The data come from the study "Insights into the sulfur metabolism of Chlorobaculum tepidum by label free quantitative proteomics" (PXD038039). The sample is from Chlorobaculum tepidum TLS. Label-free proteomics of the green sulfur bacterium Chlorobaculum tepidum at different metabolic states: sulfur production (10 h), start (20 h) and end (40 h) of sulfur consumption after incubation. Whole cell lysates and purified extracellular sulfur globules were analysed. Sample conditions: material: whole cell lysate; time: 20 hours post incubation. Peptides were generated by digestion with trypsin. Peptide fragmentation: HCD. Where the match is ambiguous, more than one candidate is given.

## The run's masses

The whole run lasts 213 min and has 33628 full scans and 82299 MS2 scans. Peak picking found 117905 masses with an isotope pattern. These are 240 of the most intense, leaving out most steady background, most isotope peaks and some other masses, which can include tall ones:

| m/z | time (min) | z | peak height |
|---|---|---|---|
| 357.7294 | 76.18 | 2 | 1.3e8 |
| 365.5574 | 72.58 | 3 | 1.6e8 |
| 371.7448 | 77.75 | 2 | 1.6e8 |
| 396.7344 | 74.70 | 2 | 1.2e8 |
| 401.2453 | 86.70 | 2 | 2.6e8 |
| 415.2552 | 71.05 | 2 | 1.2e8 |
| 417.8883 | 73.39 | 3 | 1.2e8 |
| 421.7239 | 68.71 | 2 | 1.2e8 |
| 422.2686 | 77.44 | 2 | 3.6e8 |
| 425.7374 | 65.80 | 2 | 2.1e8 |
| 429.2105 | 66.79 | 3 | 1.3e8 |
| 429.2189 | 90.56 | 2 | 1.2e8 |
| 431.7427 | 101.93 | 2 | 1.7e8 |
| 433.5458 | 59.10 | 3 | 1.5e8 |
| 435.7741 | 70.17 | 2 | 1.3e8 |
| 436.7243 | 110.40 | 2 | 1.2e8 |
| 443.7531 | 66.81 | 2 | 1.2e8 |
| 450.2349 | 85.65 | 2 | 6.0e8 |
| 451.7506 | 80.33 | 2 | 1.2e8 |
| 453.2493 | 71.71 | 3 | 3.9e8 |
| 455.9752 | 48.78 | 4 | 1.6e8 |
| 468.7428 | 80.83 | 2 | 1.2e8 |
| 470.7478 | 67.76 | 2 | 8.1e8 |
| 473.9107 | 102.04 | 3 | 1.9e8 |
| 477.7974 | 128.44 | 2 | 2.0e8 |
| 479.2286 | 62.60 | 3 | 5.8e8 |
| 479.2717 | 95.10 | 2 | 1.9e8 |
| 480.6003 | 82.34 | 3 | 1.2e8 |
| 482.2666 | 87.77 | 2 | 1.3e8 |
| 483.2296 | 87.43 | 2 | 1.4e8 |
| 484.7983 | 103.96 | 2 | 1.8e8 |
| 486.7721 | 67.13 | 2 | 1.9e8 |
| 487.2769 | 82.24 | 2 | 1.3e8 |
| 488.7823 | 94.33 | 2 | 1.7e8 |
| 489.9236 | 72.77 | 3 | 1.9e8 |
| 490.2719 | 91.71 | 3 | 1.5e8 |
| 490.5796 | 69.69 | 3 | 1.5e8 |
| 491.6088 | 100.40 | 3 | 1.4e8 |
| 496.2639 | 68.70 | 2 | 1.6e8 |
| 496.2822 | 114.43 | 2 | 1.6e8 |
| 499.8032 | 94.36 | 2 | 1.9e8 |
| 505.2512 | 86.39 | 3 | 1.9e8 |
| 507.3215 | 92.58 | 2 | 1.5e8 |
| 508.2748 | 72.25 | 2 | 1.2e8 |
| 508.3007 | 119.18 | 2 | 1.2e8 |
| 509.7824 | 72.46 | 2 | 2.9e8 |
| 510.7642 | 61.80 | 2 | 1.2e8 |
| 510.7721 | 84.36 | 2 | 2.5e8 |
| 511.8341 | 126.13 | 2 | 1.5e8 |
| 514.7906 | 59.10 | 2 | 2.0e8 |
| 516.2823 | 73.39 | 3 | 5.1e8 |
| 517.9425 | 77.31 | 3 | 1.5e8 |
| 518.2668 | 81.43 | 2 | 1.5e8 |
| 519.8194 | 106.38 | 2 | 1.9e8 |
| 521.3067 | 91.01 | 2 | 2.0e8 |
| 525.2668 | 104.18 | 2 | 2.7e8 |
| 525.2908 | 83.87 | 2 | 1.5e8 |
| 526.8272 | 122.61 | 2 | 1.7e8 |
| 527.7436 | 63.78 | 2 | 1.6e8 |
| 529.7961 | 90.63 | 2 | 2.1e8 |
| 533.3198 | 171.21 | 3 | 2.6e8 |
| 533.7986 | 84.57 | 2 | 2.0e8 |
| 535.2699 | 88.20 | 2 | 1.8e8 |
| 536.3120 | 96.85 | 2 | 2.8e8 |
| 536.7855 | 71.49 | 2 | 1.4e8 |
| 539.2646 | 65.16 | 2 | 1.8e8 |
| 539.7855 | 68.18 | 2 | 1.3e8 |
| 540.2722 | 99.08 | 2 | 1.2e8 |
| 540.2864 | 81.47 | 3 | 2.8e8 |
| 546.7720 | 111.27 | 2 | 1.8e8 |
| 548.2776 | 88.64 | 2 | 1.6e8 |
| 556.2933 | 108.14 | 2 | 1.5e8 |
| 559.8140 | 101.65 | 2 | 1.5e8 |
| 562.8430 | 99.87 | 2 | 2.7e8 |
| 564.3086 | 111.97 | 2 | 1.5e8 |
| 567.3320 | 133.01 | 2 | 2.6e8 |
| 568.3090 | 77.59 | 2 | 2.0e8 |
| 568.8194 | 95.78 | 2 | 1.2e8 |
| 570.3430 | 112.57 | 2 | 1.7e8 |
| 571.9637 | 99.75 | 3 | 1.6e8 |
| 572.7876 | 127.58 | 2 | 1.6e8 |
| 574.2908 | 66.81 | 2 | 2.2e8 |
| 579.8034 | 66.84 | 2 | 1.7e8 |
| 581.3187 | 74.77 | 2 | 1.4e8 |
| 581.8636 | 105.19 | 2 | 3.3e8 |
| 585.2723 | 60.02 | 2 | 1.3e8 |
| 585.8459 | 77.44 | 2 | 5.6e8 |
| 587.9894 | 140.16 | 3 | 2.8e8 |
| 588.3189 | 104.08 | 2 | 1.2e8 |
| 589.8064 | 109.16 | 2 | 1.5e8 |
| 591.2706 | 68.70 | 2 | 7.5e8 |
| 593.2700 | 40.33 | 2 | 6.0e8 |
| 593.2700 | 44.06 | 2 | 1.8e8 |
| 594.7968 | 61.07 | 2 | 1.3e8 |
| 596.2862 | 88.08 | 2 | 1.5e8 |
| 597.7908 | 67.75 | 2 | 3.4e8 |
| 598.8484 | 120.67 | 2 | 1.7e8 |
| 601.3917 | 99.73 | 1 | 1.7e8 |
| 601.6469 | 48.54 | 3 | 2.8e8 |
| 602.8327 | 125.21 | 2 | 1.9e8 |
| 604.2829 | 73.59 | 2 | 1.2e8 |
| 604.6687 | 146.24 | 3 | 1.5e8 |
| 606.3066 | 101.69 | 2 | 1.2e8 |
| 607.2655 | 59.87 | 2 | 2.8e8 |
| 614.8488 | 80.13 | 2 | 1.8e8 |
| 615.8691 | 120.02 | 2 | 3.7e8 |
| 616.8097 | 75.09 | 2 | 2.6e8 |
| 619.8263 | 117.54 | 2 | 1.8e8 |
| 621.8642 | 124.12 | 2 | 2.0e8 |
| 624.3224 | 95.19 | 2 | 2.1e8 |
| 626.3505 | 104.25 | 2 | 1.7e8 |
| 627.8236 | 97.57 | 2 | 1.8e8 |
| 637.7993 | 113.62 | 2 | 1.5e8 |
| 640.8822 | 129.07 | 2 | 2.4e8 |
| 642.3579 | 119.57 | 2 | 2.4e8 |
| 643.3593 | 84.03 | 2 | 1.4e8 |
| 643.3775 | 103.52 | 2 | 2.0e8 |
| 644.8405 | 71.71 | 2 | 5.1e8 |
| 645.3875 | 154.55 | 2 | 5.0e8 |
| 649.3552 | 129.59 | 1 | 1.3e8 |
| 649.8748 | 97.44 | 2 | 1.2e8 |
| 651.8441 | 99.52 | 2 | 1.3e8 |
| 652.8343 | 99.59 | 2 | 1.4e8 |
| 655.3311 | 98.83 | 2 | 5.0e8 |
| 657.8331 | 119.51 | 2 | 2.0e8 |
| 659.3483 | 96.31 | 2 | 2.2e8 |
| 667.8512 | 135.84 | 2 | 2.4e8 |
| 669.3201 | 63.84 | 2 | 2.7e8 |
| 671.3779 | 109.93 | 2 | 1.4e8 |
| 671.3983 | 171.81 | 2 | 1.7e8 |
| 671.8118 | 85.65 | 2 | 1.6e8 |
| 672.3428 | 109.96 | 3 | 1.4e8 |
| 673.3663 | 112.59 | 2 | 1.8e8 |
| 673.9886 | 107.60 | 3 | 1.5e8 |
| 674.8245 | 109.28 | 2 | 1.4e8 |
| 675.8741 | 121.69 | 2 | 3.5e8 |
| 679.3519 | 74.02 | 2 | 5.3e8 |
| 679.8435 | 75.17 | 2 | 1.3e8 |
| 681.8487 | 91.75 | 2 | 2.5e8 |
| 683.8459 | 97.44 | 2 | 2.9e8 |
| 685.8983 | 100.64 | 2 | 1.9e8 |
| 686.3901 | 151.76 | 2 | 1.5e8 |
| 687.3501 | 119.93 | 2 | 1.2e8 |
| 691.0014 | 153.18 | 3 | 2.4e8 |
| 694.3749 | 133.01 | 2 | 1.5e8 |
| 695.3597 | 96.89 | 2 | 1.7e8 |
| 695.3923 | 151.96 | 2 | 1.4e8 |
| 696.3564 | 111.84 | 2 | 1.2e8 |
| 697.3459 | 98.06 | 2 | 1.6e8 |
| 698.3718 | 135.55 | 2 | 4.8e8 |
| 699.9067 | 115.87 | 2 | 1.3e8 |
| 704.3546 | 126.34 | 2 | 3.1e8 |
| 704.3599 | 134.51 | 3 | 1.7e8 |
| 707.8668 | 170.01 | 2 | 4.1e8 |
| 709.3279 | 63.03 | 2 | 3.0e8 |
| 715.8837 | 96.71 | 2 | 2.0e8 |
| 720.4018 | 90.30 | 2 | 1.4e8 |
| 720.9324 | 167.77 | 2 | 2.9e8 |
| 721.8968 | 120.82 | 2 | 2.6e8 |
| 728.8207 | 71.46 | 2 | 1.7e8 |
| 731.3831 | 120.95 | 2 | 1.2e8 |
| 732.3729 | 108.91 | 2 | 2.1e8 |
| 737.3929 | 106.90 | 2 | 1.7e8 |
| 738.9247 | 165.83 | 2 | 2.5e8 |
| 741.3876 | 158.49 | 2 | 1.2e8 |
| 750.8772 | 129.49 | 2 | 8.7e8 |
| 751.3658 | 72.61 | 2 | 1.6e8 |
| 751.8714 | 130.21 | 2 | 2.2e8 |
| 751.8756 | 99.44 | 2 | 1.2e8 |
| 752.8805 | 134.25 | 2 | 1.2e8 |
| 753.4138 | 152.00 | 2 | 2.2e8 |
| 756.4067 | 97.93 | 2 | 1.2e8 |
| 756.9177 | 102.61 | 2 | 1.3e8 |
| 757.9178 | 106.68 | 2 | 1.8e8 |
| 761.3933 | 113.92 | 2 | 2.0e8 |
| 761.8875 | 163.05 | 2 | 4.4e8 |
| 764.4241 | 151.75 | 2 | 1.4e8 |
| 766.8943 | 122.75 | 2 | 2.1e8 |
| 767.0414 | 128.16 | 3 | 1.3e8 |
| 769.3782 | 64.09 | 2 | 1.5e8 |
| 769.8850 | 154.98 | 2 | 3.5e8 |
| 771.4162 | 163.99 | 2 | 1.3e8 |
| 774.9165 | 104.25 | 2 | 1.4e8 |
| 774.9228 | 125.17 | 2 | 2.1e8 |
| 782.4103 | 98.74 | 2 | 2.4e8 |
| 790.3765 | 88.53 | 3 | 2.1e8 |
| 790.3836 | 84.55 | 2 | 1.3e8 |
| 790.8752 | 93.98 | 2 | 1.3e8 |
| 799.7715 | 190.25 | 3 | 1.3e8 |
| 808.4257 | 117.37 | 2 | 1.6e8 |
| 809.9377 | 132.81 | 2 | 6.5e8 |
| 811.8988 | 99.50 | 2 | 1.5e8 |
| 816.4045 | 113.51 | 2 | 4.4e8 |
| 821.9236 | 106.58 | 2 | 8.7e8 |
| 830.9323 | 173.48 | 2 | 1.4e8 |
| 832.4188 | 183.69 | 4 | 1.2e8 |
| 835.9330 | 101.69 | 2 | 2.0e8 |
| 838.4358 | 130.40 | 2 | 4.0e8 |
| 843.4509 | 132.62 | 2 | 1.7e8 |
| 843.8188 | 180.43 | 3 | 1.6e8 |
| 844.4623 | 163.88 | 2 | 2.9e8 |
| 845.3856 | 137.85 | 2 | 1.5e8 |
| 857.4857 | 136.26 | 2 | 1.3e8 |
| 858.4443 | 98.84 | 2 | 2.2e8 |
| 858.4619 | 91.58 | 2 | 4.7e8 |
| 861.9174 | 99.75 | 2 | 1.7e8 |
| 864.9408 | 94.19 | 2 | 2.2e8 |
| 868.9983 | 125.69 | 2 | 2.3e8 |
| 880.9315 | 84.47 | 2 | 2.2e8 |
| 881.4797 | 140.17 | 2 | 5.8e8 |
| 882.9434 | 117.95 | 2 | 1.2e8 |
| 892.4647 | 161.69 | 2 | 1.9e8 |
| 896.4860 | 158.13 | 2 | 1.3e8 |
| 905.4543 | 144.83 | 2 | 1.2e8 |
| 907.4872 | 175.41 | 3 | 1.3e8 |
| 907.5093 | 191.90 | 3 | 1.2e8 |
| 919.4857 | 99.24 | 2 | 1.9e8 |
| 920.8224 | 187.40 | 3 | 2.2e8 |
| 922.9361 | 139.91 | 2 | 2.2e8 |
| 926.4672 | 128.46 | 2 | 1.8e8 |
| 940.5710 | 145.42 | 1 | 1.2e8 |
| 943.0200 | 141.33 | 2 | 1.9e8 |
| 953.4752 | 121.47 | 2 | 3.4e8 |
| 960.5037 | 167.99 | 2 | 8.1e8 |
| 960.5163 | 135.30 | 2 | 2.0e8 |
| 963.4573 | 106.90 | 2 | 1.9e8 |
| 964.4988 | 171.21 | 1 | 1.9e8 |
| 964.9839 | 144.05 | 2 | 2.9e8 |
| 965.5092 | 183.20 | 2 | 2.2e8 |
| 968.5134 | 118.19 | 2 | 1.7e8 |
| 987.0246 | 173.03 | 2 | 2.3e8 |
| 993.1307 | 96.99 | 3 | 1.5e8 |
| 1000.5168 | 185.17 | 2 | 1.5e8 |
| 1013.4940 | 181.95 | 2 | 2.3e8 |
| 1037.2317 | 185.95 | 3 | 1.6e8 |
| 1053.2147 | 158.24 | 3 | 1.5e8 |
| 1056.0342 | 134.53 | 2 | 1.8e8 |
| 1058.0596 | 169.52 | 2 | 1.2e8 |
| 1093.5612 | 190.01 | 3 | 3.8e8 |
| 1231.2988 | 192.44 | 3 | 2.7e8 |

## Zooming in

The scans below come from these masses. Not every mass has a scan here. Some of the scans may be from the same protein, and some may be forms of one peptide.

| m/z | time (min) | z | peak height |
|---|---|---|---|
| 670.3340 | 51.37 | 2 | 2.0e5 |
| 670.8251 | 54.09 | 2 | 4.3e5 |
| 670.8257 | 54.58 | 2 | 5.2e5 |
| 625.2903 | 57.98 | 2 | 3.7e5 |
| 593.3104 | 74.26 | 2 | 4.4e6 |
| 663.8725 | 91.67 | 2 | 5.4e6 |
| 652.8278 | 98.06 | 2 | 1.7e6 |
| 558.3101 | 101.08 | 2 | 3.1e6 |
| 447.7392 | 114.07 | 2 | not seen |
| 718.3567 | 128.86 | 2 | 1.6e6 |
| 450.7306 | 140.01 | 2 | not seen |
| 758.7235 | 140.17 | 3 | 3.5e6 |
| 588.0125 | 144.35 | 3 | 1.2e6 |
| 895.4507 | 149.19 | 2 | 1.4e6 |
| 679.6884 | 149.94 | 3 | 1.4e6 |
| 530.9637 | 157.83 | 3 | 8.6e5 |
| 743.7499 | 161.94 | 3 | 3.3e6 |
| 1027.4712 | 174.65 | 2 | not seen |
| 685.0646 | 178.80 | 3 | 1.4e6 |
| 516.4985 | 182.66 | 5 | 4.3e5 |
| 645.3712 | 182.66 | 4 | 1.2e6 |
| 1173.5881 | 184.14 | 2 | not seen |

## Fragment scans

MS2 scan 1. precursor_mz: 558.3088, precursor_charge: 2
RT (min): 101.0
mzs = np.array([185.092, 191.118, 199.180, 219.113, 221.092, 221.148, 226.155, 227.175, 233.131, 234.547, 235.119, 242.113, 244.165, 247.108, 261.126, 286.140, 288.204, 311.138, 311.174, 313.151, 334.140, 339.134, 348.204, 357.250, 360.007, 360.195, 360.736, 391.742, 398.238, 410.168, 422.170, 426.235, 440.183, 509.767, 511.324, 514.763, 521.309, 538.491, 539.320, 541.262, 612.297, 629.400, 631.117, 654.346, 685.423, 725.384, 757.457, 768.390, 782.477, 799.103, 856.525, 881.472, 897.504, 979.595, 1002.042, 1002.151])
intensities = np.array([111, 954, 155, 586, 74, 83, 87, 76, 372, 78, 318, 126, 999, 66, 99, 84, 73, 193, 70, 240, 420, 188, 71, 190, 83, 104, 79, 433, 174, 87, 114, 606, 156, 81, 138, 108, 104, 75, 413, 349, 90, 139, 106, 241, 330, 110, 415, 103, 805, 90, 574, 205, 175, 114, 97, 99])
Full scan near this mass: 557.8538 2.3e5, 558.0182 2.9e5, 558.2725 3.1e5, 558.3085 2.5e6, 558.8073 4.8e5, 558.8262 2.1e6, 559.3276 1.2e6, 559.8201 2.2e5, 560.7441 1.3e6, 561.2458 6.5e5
Matches:
#1 FADPGSAIIPK (near certain)
Protein: Lysophospholipase L2, putative (CT2271, Q8KA96)
Assignments: a2 at 191.118 | b2 at 219.113 | y2-18 at 226.155 | int PGS at 242.113 | y2 at 244.165 | int PGSA at 313.151 | b3 at 334.140 | y3 at 357.250 | y8^2 at 391.742 | int PGSAI at 426.235 | int PGSAII at 539.320 | y7 at 685.423 | y8 at 782.477 | y9 at 897.504
Probably co-isolated: M(ox)IVQEVIIR [z=2] - b2 at 261.126 | y2 at 288.204 | b3 at 360.195 | y5 at 629.400 | y6 at 757.457 | y7 at 856.525

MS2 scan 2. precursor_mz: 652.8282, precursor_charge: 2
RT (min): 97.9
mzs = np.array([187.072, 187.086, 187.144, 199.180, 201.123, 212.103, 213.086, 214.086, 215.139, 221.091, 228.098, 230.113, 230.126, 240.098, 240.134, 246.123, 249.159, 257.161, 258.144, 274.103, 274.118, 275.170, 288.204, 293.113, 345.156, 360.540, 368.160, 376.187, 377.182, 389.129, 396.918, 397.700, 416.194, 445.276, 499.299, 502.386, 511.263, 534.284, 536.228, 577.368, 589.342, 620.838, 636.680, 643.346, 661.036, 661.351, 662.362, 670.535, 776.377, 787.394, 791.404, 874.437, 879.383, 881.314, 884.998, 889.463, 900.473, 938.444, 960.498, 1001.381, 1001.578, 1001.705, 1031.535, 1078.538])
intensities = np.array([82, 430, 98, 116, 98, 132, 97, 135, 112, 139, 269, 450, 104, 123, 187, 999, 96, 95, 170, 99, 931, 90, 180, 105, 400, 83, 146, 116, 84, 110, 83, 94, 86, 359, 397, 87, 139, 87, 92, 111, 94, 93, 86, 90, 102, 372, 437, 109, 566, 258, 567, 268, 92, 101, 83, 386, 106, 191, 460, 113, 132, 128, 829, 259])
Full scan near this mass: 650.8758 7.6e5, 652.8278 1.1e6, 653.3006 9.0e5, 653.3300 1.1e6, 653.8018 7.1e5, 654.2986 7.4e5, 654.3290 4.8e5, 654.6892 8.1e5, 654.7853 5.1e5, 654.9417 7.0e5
Matches:
#1 SWAALDSEGLQK (near certain)
Protein: Oxidoreductase, FAD-binding (CT0565, Q8KEW7)
Assignments: int EG at 187.072 | a2 at 246.123 | y2-18 at 257.161 | y2-17 at 258.144 | int SEG at 274.103 | b2 at 274.118 | y2 at 275.170 | b3 at 345.156 | int DSEG at 389.129 | b4 at 416.194 | y4 at 445.276 | b5-18 at 511.263 | y6-18 at 643.346 | y6 at 661.351 | y7 at 776.377 | y8 at 889.463 | y9 at 960.498 | y10 at 1031.535
Probably co-isolated: YGFM(ox)EYPNIR [z=2] - b2 at 221.091 | y2 at 288.204 | b3 at 368.160 | y4 at 499.299 | y5 at 662.362 | y6 at 791.404 | y7 at 938.444

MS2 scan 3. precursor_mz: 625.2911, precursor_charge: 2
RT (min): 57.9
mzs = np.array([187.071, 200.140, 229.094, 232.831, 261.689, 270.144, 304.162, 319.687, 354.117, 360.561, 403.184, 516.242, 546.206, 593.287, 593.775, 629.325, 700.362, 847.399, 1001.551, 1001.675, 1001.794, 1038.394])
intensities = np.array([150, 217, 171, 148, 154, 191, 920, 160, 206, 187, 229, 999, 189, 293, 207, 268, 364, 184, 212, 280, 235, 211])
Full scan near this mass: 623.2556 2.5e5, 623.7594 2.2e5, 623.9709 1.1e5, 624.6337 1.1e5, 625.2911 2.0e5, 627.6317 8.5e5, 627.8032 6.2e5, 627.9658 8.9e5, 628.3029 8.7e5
Matches:
#1 VSTDM(ox)ALPDER (near certain)
Protein: Oxidoreductase, FAD-binding (CT0565, Q8KEW7)
Assignments: b3-18 at 270.144 | y2 at 304.162 | b4 at 403.184 | y4 at 516.242 | y5 at 629.325 | y6 at 700.362 | y7 at 847.399

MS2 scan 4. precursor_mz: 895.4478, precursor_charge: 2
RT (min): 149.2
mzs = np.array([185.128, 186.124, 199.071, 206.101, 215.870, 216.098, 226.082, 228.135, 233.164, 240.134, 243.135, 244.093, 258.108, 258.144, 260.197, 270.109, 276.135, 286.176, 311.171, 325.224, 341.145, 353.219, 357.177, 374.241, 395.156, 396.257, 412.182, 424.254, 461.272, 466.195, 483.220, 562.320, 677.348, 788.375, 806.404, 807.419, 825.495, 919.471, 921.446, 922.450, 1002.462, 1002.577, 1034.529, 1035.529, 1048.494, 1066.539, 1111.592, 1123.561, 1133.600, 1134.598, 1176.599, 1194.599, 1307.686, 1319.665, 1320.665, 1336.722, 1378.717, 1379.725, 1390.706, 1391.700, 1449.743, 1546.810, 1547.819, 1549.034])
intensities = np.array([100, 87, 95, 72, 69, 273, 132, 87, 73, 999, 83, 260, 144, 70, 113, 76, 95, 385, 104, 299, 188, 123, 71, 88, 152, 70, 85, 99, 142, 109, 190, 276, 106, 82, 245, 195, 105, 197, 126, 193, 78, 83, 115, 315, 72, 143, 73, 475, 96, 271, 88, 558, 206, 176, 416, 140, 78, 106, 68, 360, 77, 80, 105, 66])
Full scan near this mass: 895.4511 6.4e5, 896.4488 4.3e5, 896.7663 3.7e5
Matches:
#1 NEPAAIAGFLEDTSNLK (near certain)
Protein: Oxidoreductase, FAD-binding (CT0565, Q8KEW7)
Assignments: int AI at 185.128 | a2 at 216.098 | b2-18 at 226.082 | int NL at 228.135 | int PAA at 240.134 | int LE at 243.135 | b2 at 244.093 | y2 at 260.197 | int AGF at 276.135 | b3 at 341.145 | int PAAI at 353.219 | y3 at 374.241 | b4-17 at 395.156 | b4 at 412.182 | int PAAIA at 424.254 | y4 at 461.272 | b5-17 at 466.195 | b5 at 483.220 | y5 at 562.320 | y6 at 677.348 | y7-18 at 788.375 | y8 at 919.471 | y9 at 1066.539 | y10 at 1123.561 | y11-18 at 1176.599 | y11 at 1194.599 | y12 at 1307.686 | y13 at 1378.717 | y13+i at 1379.725 | y14 at 1449.743 | y15 at 1546.810 | y15+i at 1547.819
Probably co-isolated: TALLAGEVIDTSVMNVR [z=2] - b3 at 286.176 | y8 at 921.446 | y9 at 1034.529 | y10 at 1133.600 | y12 at 1319.665 | y13 at 1390.706

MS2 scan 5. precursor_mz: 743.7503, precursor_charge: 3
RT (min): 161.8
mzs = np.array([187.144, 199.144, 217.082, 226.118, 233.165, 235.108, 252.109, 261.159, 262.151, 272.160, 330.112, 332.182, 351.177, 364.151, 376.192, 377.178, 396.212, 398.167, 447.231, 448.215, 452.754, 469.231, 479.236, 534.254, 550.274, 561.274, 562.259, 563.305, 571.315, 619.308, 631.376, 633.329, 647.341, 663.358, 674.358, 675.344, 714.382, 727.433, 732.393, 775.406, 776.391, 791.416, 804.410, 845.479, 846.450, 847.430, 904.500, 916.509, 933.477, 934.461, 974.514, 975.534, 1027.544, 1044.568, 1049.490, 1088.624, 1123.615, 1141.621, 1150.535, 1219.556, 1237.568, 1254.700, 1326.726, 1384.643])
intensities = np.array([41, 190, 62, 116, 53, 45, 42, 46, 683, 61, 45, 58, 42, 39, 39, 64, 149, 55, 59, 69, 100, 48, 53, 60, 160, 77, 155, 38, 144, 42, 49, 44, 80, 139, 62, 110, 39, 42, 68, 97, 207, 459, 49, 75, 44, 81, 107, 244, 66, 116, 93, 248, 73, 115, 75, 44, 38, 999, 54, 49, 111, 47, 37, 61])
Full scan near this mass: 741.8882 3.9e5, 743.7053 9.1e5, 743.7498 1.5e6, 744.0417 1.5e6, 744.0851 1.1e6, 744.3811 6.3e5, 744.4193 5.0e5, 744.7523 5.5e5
Matches:
#1 NHVQALQIALPQGDLLEITR (near certain)
Protein: Oxidoreductase, FAD-binding (CT0565, Q8KEW7)
Assignments: int PQ at 226.118 | b2 at 252.109 | b6^2 at 332.182 | b3 at 351.177 | b7^2 at 396.212 | int PQGD at 398.167 | b8^2 at 452.754 | b4 at 479.236 | b5 at 550.274 | y10^2 at 571.315 | y5 at 631.376 | b6 at 663.358 | y6-17 at 727.433 | b7 at 791.416 | b8 at 904.500 | y8 at 916.509 | b9 at 975.534 | y9-17 at 1027.544 | y9 at 1044.568 | b10 at 1088.624 | y10-18 at 1123.615 | y10 at 1141.621 | y11 at 1254.700

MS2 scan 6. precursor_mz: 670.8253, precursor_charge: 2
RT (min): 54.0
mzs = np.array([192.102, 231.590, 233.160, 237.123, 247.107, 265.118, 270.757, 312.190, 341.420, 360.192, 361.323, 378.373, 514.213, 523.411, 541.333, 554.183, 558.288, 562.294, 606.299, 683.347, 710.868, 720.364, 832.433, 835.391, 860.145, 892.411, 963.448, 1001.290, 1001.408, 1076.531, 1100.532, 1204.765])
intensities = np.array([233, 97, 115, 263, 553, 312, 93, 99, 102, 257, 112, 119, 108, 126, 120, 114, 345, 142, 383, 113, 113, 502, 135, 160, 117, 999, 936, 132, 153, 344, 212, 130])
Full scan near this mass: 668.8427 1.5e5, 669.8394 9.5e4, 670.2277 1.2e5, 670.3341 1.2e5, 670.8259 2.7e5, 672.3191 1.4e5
Matches:
#1 YTIAGN(deam)GTGTTGAR (very likely)
Protein: Oxidoreductase, FAD-binding (CT0565, Q8KEW7)
Assignments: a2 at 237.123 | b2-18 at 247.107 | b2 at 265.118 | b3-18 at 360.192 | y6 at 562.294 | y8 at 720.364 | y9 at 835.391 | y10 at 892.411 | y11 at 963.448 | y12 at 1076.531

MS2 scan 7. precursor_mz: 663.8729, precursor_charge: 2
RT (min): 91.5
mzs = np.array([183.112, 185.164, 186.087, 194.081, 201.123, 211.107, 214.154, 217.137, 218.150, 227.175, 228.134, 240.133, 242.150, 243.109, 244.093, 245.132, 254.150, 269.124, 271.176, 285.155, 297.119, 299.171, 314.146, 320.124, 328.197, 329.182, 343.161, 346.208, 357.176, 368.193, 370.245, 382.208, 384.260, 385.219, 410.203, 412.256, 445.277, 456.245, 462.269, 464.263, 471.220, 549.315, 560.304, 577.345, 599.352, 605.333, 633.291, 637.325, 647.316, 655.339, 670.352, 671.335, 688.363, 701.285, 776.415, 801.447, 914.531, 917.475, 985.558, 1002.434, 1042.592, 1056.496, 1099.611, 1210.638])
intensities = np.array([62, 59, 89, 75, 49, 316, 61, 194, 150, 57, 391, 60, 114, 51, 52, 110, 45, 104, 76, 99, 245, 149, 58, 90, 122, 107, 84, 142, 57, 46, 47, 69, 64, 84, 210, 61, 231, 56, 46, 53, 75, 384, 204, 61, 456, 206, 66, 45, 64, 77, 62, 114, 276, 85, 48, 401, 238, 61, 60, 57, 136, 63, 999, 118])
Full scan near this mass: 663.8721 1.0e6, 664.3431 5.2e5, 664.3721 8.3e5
Matches:
#1 VQGGALLQDVQAK (near certain)
Protein: Oxidoreductase, FAD-binding (CT0565, Q8KEW7)
Assignments: int QG at 186.087 | y2-17 at 201.123 | b2-17 at 211.107 | int LQ-28 at 214.154 | y2 at 218.150 | int LL at 227.175 | b2 at 228.134 | int LQ at 242.150 | int QGG at 243.109 | int QD at 244.093 | b3 at 285.155 | int VQA at 299.171 | int QGGA at 314.146 | y3-18 at 328.197 | y3-17 at 329.182 | int QDV at 343.161 | y3 at 346.208 | int LQD at 357.176 | y4 at 445.277 | int LQDV at 456.245 | int QDVQ at 471.220 | y5 at 560.304 | y12-18^2 at 605.333 | y6-18 at 670.352 | y6-17 at 671.335 | y6 at 688.363 | y7 at 801.447 | y8 at 914.531 | y10 at 1042.592 | y11 at 1099.611 | y12-17 at 1210.638

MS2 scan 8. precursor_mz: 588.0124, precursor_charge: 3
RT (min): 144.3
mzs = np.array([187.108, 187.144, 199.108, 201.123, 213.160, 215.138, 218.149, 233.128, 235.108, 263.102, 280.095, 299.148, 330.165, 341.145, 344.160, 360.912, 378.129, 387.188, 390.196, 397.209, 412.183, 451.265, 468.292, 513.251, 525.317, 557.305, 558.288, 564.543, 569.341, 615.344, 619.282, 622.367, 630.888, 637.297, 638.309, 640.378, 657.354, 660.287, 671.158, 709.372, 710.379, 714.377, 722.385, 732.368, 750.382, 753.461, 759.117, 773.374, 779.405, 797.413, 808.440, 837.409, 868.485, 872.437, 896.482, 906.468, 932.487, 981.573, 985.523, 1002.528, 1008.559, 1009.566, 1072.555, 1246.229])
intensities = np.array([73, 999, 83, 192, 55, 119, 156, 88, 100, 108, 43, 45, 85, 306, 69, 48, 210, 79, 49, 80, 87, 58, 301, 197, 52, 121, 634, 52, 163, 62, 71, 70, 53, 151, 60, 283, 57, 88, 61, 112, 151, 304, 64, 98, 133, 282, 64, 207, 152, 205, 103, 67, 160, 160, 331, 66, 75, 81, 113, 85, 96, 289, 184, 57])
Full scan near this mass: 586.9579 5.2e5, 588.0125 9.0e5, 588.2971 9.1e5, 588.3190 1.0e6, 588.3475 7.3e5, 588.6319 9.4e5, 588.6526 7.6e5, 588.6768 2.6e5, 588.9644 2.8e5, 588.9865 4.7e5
Matches:
#1 RPELVDSVILATPPVR (very likely)
Protein: Lysophospholipase L2, putative (CT2271, Q8KA96)
Assignments: y4-17 at 451.265 | y4 at 468.292 | y5 at 569.341 | y6-18 at 622.367 | y6 at 640.378 | b6 at 710.379 | y7 at 753.461 | b7-18 at 779.405 | b7 at 797.413 | a8 at 868.485 | b8 at 896.482 | a9 at 981.573 | b9 at 1009.566
Probably co-isolated: TLDFDVSLVIM(ox)GSHGR [z=3] - b2 at 215.138 | b3 at 330.165 | y5 at 513.251 | y6 at 660.287 | y7 at 773.374 | y8 at 872.437 | y9 at 985.523 | y10 at 1072.555

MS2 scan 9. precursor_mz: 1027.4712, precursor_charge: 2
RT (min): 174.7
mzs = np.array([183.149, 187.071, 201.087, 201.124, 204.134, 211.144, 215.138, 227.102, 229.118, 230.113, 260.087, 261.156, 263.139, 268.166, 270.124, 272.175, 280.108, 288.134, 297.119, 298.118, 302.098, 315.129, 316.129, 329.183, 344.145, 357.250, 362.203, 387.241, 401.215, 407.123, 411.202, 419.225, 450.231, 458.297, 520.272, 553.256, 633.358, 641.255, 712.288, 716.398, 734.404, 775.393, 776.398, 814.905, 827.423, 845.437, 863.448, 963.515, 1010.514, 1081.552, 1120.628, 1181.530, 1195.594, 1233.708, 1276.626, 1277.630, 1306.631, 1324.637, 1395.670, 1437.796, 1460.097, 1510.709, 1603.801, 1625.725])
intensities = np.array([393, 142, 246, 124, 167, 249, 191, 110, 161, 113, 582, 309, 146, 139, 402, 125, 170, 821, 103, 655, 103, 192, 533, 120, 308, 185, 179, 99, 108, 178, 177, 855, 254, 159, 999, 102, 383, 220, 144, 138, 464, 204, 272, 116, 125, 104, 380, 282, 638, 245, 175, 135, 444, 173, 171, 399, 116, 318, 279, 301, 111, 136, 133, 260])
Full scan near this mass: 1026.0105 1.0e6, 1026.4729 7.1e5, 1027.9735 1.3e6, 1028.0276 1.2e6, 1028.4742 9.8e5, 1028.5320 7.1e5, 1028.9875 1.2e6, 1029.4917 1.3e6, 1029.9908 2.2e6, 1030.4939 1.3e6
Matches:
#1 EWLDDAENAFETLTGTGGK (near certain)
Protein: Lysophospholipase L2, putative (CT2271, Q8KA96)
Assignments: int DA at 187.071 | int AE at 201.087 | int LD-28 at 201.124 | y2 at 204.134 | int TL at 215.138 | int LD at 229.118 | y3 at 261.156 | a2 at 288.134 | int AEN-18 at 297.119 | b2-18 at 298.118 | int DDA at 302.098 | int AEN at 315.129 | b2 at 316.129 | int LDD at 344.145 | y4 at 362.203 | a3 at 401.215 | b3-18 at 411.202 | y5 at 419.225 | y6 at 520.272 | y7 at 633.358 | b5-18 at 641.255 | b6-18 at 712.288 | y8-18 at 716.398 | y8 at 734.404 | y9-18 at 845.437 | y9 at 863.448 | y10 at 1010.514 | y11 at 1081.552 | y12 at 1195.594 | y13-18 at 1306.631 | y13 at 1324.637 | y14 at 1395.670 | y15 at 1510.709 | y16 at 1625.725

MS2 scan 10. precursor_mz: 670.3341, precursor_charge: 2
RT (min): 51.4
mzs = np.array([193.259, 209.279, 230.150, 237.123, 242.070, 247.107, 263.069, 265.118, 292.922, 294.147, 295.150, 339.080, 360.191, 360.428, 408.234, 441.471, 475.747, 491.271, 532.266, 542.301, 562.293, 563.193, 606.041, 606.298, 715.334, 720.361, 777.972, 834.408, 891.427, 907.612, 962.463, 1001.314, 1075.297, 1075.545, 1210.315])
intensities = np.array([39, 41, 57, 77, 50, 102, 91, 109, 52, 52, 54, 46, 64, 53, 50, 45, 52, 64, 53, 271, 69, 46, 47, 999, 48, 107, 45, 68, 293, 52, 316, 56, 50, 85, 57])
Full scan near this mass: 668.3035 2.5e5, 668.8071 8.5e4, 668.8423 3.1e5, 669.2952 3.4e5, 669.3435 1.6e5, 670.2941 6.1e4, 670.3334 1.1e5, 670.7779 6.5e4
Compared with scan 6, this peptide measures about 0.98 Da lighter. Recurring here: scan 6's b2, y6 and y8. Shifted by that mass: that scan's y9 to 834.408, y10 to 891.427, y11 to 962.463, y12 to 1075.545.
Matches:
#1 YTIAGNGTGTTGAR (very likely)
Protein: Oxidoreductase, FAD-binding (CT0565, Q8KEW7)
Assignments: a2 at 237.123 | b2-18 at 247.107 | b2 at 265.118 | b3-18 at 360.191 | y6 at 562.293 | y8 at 720.361 | y9 at 834.408 | y10 at 891.427 | y11 at 962.463 | y12 at 1075.545

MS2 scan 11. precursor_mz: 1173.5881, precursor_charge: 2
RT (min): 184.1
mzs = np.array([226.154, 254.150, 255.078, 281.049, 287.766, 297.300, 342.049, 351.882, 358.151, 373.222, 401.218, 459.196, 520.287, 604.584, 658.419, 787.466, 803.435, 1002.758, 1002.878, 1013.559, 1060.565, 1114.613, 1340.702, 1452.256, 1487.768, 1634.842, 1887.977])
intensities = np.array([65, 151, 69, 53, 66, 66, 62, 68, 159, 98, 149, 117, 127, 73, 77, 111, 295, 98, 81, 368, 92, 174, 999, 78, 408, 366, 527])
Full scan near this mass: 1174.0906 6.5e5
Matches:
#1 NGWTPGVFFPETPEEVASLLR (very likely)
Protein: Oxidoreductase, FAD-binding (CT0565, Q8KEW7)
Assignments: int PGV at 254.150 | b3 at 358.151 | int PGVF at 401.218 | b4 at 459.196 | y6 at 658.419 | y7 at 787.466 | y9 at 1013.559 | y10 at 1114.613 | y12 at 1340.702 | y13 at 1487.768 | y14 at 1634.842 | y17 at 1887.977

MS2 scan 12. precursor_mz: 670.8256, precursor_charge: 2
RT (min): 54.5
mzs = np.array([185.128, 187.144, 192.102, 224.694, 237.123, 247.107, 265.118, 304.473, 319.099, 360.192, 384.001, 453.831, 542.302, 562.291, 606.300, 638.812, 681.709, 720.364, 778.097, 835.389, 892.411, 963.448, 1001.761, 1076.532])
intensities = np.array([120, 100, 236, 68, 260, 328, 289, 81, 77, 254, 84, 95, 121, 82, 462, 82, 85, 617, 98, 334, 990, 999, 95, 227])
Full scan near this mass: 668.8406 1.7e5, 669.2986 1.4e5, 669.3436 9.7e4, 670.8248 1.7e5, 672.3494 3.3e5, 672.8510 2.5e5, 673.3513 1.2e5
The same precursor as scan 6. Shared peaks include scan 6's b2, y6, y8, y9, y10, y11 and y12.
Matches:
#1 YTIAGN(deam)GTGTTGAR (very likely)
Protein: Oxidoreductase, FAD-binding (CT0565, Q8KEW7)
Assignments: int IA at 185.128 | a2 at 237.123 | b2-18 at 247.107 | b2 at 265.118 | b3-18 at 360.192 | y6 at 562.291 | y8 at 720.364 | y9 at 835.389 | y10 at 892.411 | y11 at 963.448 | y12 at 1076.532

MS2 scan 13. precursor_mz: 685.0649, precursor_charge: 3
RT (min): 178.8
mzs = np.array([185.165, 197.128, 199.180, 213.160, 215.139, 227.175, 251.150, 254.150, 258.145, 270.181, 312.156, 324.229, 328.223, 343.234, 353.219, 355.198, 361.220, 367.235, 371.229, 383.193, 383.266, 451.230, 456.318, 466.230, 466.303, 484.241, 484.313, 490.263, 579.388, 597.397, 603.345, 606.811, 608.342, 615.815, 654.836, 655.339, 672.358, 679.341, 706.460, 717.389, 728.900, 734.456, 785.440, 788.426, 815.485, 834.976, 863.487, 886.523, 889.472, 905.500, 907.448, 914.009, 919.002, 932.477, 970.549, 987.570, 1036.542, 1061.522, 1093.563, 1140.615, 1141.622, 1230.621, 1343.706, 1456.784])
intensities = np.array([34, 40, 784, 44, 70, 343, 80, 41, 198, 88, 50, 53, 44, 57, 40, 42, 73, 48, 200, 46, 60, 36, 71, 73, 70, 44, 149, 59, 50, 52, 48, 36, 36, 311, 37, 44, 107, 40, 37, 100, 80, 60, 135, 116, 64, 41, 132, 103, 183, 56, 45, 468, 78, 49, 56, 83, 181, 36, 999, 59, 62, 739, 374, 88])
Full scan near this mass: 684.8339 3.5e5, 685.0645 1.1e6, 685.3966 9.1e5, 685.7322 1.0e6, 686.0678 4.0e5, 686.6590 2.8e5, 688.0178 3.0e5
Matches:
#1 LLTGVLILHGFTANLESVR (near certain)
Protein: Lysophospholipase L2, putative (CT2271, Q8KA96)
Assignments: int VL-28 at 185.165 | int LT-18 at 197.128 | a2 at 199.180 | int VL at 213.160 | int LT at 215.139 | b2 at 227.175 | int LH at 251.150 | int TGV at 258.145 | int GVL at 270.181 | b3 at 328.223 | y3 at 361.220 | b4-18 at 367.235 | int LTGV at 371.229 | int GVLI at 383.266 | a5 at 456.318 | b5-18 at 466.303 | b5 at 484.313 | y4 at 490.263 | b6-18 at 579.388 | b6 at 597.397 | y5 at 603.345 | y11-18^2 at 606.811 | y11^2 at 615.815 | y12^2 at 672.358 | y6 at 717.389 | y13^2 at 728.900 | y14^2 at 785.440 | y7 at 788.426 | y15^2 at 834.976 | y16^2 at 863.487 | y8 at 889.472 | y17-17^2 at 905.500 | y17^2 at 914.009 | y18^2 at 970.549 | y9 at 1036.542 | y10 at 1093.563 | y11 at 1230.621 | y12 at 1343.706 | y13 at 1456.784

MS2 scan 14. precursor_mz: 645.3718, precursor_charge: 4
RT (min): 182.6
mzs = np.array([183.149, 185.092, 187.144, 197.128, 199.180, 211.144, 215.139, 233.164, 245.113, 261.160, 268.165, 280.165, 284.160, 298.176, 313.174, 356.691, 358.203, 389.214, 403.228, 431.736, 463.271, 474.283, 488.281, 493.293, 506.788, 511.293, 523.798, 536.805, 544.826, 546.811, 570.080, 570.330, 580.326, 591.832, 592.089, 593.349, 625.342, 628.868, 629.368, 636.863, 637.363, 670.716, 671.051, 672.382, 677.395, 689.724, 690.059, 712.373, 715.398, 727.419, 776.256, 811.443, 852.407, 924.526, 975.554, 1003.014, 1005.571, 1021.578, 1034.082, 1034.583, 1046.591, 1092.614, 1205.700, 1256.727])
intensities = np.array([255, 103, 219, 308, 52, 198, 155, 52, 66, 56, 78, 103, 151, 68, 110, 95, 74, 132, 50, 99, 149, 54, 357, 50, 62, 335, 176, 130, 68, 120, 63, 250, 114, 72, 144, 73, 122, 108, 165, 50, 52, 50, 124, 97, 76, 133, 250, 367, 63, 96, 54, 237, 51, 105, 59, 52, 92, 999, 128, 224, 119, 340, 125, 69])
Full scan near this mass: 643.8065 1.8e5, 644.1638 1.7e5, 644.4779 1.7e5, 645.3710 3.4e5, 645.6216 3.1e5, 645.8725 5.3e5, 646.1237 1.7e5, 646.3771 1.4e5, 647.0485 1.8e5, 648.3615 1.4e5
Matches:
#1 LTSPLGPGRPLHFLAPLVSHVVDR (near certain)
Protein: Lysophospholipase L2, putative (CT2271, Q8KA96)
Assignments: int PL-28 at 183.149 | int SP at 185.092 | a2 at 187.144 | b2-18 at 197.128 | int PL at 211.144 | b2 at 215.139 | int FL-28 at 233.164 | int FL at 261.160 | int PLG at 268.165 | int SPL-18 at 280.165 | b3-18 at 284.160 | int SPL at 298.176 | y5^2 at 313.174 | y6^2 at 356.691 | y3 at 389.214 | y4 at 488.281 | y9^2 at 511.293 | b11-17^2 at 536.805 | y10^2 at 546.811 | y21^4 at 570.080 | y5 at 625.342 | y18^3 at 670.716 | y19^3 at 689.724 | y19^3+i at 690.059 | y6 at 712.373 | y20^3 at 727.419 | y7 at 811.443 | y8 at 924.526 | y18^2 at 1005.571 | y9 at 1021.578 | y19^2 at 1034.082 | y19^2+i at 1034.583 | y10 at 1092.614 | y11 at 1205.700

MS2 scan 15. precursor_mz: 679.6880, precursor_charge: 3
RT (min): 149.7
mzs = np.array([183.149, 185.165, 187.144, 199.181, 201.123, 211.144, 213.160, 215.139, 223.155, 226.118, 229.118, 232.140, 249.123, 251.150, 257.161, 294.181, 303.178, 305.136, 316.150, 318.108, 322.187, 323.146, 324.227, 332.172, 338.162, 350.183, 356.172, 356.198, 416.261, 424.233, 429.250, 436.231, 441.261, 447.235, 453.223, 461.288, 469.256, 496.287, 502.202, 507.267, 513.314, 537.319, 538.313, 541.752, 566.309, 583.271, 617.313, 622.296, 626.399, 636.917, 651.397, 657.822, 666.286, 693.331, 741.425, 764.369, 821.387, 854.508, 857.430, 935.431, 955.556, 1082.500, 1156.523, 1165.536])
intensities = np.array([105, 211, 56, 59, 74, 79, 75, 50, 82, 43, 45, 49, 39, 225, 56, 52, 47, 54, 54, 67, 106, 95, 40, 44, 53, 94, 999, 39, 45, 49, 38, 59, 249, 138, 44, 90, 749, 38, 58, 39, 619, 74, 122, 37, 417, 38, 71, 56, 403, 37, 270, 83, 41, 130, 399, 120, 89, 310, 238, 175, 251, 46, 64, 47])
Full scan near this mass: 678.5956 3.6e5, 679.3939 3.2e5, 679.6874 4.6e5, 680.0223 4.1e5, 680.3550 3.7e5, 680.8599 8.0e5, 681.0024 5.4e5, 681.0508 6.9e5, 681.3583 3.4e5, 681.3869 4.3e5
Matches:
#1 GQHLADAAGNFTLDLPLAGR (near certain)
Protein: Oxidoreductase, FAD-binding (CT0565, Q8KEW7)
Assignments: y2 at 232.140 | y5^2 at 257.161 | y3 at 303.178 | b3-18 at 305.136 | int HLA at 322.187 | b3 at 323.146 | int LPL at 324.227 | b7-18^2 at 338.162 | y4 at 416.261 | b4 at 436.231 | y5-17 at 496.287 | b5 at 507.267 | y5 at 513.314 | b11^2 at 541.752 | b12-18^2 at 583.271 | b6 at 622.296 | y6 at 626.399 | b7 at 693.331 | y7 at 741.425 | b8 at 764.369 | b9 at 821.387 | y8 at 854.508 | b10 at 935.431 | y9 at 955.556 | b11 at 1082.500 | b12-18 at 1165.536

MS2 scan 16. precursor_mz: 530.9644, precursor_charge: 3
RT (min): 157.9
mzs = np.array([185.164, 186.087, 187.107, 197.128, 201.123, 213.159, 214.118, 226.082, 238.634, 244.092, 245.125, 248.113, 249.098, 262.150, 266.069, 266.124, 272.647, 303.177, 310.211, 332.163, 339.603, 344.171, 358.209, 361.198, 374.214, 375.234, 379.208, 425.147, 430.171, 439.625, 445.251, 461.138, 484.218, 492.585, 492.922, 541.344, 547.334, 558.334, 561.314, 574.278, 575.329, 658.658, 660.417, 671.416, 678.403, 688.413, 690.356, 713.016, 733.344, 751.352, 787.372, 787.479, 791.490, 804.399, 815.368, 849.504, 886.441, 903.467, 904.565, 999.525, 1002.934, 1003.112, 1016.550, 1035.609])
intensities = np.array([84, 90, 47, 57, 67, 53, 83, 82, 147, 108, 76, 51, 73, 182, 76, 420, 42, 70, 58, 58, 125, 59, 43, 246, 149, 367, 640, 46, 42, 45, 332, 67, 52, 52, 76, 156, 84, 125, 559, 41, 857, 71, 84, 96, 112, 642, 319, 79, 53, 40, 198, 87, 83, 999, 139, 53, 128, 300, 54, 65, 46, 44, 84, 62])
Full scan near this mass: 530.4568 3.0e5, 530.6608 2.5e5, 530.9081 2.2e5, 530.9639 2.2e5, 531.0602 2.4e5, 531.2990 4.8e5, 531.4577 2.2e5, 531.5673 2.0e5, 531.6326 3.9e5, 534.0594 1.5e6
Matches:
#1 HQLPVLVNEWLSR (near certain)
Protein: Oxidoreductase, FAD-binding (CT0565, Q8KEW7)
Assignments: int VL-28 at 185.164 | int PV at 197.128 | int LS at 201.123 | int VL at 213.159 | int VN at 214.118 | int NE-18 at 226.082 | b4^2 at 238.634 | int NE at 244.092 | y2-17 at 245.125 | b2-18 at 248.113 | b2-17 at 249.098 | y2 at 262.150 | b2 at 266.124 | y4-17^2 at 272.647 | int LPV at 310.211 | y3-17 at 358.209 | b3-18 at 361.198 | y3 at 375.234 | b3 at 379.208 | int NEW at 430.171 | a5 at 547.334 | y4 at 561.314 | b5 at 575.329 | a6 at 660.417 | b6 at 688.413 | y5 at 690.356 | y6-17 at 787.372 | b7 at 787.479 | y6 at 804.399 | y7-17 at 886.441 | y7 at 903.467 | y8-17 at 999.525 | y8 at 1016.550

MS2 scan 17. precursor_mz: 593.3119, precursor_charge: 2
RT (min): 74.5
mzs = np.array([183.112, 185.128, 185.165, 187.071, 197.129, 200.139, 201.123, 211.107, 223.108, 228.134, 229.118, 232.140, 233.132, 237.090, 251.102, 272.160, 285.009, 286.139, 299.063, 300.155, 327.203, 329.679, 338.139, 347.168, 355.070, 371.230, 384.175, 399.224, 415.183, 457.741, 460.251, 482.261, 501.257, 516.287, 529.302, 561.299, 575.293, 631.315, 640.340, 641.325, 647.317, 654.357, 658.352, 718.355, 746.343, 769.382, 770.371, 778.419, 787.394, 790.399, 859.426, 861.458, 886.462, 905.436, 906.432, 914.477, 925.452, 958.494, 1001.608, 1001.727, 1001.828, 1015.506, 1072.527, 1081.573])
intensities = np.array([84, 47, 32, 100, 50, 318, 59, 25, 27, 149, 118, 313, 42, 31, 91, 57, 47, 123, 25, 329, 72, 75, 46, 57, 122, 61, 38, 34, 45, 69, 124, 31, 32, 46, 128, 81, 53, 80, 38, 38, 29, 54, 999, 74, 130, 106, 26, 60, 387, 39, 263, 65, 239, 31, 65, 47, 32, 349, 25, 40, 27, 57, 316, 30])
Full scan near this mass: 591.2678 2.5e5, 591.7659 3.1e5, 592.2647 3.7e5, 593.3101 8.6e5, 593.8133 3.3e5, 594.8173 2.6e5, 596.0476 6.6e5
Matches:
#1 IGEVEPTIDGR (near certain)
Protein: Oxidoreductase, FAD-binding (CT0565, Q8KEW7)
Assignments: int GE at 187.071 | int EV-28 at 201.123 | int EV-18 at 211.107 | int EV at 229.118 | y2 at 232.140 | a3 at 272.160 | int GEV at 286.139 | b3 at 300.155 | y6^2 at 329.679 | y3 at 347.168 | a4 at 371.230 | b4 at 399.224 | int GEVE at 415.183 | y4 at 460.251 | y5 at 561.299 | y6-18 at 640.340 | y6-17 at 641.325 | y6 at 658.352 | y7-18 at 769.382 | y7-17 at 770.371 | y7 at 787.394 | y8 at 886.462 | y9 at 1015.506 | y10 at 1072.527
Probably co-isolated: NIVIDDNQVR [z=2] - b2 at 228.134 | b3 at 327.203 | y4 at 516.287 | y5 at 631.315 | y6 at 746.343 | y7 at 859.426 | y8 at 958.494

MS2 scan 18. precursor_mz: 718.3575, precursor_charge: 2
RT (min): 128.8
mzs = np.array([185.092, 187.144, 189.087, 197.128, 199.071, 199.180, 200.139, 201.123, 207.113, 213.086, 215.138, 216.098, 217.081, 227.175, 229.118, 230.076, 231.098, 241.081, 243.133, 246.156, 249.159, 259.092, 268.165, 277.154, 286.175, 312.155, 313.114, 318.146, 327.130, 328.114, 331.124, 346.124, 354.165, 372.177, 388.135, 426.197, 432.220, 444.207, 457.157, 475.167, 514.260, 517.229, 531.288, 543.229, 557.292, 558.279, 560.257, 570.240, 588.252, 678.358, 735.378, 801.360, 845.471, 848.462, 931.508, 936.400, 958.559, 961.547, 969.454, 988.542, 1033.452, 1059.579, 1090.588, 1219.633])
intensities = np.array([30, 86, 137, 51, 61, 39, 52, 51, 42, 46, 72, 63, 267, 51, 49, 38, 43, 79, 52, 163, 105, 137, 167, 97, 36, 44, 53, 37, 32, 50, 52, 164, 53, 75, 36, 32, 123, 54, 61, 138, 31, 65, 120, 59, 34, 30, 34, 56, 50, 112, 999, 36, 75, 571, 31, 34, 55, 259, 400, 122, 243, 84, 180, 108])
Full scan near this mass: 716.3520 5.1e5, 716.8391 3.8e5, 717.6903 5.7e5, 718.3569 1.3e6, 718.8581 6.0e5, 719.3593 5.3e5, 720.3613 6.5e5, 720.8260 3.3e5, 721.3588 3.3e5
Matches:
#1 SEEELLGFVGEAR (near certain)
Protein: Oxidoreductase, FAD-binding (CT0565, Q8KEW7)
Assignments: a2 at 189.087 | b2-18 at 199.071 | int LL-28 at 199.180 | int EL-28 at 215.138 | b2 at 217.081 | int LL at 227.175 | int EE-28 at 231.098 | int EE-18 at 241.081 | int EL at 243.133 | y2 at 246.156 | int EE at 259.092 | b3-18 at 328.114 | b3 at 346.124 | int EEL-18 at 354.165 | int EEL at 372.177 | int EEE at 388.135 | y4 at 432.220 | b4-18 at 457.157 | b4 at 475.167 | y5-17 at 514.260 | y5 at 531.288 | a5 at 560.257 | b5-18 at 570.240 | b5 at 588.252 | y6 at 678.358 | y7 at 735.378 | y8 at 848.462 | y9 at 961.547 | y10 at 1090.588 | y11 at 1219.633

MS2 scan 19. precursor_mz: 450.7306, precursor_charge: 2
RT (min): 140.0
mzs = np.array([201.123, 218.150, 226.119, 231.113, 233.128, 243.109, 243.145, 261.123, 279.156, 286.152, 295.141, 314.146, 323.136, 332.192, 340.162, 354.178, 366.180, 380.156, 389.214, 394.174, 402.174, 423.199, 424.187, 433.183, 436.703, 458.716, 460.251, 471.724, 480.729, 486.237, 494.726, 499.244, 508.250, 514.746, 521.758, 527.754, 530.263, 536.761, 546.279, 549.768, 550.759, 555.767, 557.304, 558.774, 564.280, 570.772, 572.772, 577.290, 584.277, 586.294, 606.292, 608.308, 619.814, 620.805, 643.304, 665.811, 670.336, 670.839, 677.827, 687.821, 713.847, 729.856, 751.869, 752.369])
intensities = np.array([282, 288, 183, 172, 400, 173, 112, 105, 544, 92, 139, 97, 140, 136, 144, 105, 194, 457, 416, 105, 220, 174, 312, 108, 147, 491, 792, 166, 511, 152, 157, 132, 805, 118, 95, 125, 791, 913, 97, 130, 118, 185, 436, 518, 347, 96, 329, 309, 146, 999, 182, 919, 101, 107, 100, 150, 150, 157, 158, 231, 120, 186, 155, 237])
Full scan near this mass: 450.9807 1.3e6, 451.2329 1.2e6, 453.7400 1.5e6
Matches:
#1 VTNGQPER (very likely)
Protein: Lysophospholipase L2, putative (CT2271, Q8KA96)
Assignments: b2 at 201.123 | y2-18 at 286.152 | b4-18 at 354.178 | y5 at 586.294

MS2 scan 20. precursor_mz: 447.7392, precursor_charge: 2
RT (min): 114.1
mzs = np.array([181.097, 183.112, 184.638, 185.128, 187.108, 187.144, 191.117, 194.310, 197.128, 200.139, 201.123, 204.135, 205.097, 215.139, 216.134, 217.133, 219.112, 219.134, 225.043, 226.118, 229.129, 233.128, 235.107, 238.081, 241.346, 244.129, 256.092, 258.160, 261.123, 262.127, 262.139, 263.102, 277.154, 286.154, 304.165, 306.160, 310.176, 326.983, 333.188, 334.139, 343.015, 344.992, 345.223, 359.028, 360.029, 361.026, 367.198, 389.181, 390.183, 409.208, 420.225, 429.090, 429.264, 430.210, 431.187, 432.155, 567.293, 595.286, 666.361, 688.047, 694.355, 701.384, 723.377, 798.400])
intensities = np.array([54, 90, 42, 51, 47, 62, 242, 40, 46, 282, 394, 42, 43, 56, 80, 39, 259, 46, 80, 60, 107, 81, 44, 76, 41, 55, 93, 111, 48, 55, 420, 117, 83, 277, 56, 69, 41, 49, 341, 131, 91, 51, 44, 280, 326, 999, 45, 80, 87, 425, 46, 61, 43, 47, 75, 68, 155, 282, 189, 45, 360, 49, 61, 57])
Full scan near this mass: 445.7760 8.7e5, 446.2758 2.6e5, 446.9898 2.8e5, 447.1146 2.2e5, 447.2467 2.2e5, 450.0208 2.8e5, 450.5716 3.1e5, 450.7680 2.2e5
Matches:
#1 SIVWFDK (very likely)
Protein: Lysophospholipase L2, putative (CT2271, Q8KA96)
Assignments: b2-18 at 183.112 | b2 at 201.123 | y2-18 at 244.129 | y2 at 262.139 | y3 at 409.208 | y4 at 595.286 | y5 at 694.355

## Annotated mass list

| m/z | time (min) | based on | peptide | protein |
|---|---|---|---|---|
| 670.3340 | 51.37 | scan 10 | YTIAGNGTGTTGAR | Oxidoreductase, FAD-binding (Q8KEW7) |
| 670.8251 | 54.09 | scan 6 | YTIAGN(deam)GTGTTGAR | Oxidoreductase, FAD-binding (Q8KEW7) |
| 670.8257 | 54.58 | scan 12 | YTIAGN(deam)GTGTTGAR | Oxidoreductase, FAD-binding (Q8KEW7) |
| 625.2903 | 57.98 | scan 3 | VSTDM(ox)ALPDER | Oxidoreductase, FAD-binding (Q8KEW7) |
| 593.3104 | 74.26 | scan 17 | IGEVEPTIDGR | Oxidoreductase, FAD-binding (Q8KEW7) |
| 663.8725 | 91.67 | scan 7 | VQGGALLQDVQAK | Oxidoreductase, FAD-binding (Q8KEW7) |
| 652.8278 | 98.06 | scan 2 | SWAALDSEGLQK | Oxidoreductase, FAD-binding (Q8KEW7) |
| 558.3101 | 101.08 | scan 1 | FADPGSAIIPK | Lysophospholipase L2, putative (Q8KA96) |
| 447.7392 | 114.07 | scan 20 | SIVWFDK | Lysophospholipase L2, putative (Q8KA96) |
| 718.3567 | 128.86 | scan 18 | SEEELLGFVGEAR | Oxidoreductase, FAD-binding (Q8KEW7) |
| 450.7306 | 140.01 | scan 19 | VTNGQPER | Lysophospholipase L2, putative (Q8KA96) |
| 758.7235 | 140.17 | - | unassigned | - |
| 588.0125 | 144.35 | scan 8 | RPELVDSVILATPPVR | Lysophospholipase L2, putative (Q8KA96) |
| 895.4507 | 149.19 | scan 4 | NEPAAIAGFLEDTSNLK | Oxidoreductase, FAD-binding (Q8KEW7) |
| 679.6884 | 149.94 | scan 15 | GQHLADAAGNFTLDLPLAGR | Oxidoreductase, FAD-binding (Q8KEW7) |
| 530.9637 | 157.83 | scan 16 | HQLPVLVNEWLSR | Oxidoreductase, FAD-binding (Q8KEW7) |
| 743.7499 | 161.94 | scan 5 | NHVQALQIALPQGDLLEITR | Oxidoreductase, FAD-binding (Q8KEW7) |
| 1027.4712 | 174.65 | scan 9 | EWLDDAENAFETLTGTGGK | Lysophospholipase L2, putative (Q8KA96) |
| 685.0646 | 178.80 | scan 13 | LLTGVLILHGFTANLESVR | Lysophospholipase L2, putative (Q8KA96) |
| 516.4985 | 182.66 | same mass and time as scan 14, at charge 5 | LTSPLGPGRPLHFLAPLVSHVVDR | Lysophospholipase L2, putative (Q8KA96) |
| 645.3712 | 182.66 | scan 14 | LTSPLGPGRPLHFLAPLVSHVVDR | Lysophospholipase L2, putative (Q8KA96) |
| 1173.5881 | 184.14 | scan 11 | NGWTPGVFFPETPEEVASLLR | Oxidoreductase, FAD-binding (Q8KEW7) |

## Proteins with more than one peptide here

- Scans 1, 8, 9, 13, 14, 19 and 20: 7 peptides of Lysophospholipase L2, putative (CT2271, Q8KA96). These scans cover residues 5-31, 67-85, 105-144, 151-161 and 223-229 of its 265 residues.
- Scans 2, 3, 4, 5, 6, 7, 10, 11, 12, 15, 16, 17 and 18: 11 peptides of Oxidoreductase, FAD-binding (CT0565, Q8KEW7). These scans cover residues 5-42, 51-64, 80-90, 95-107, 147-186, 251-263, 332-343, 349-361 and 367-377 of its 494 residues.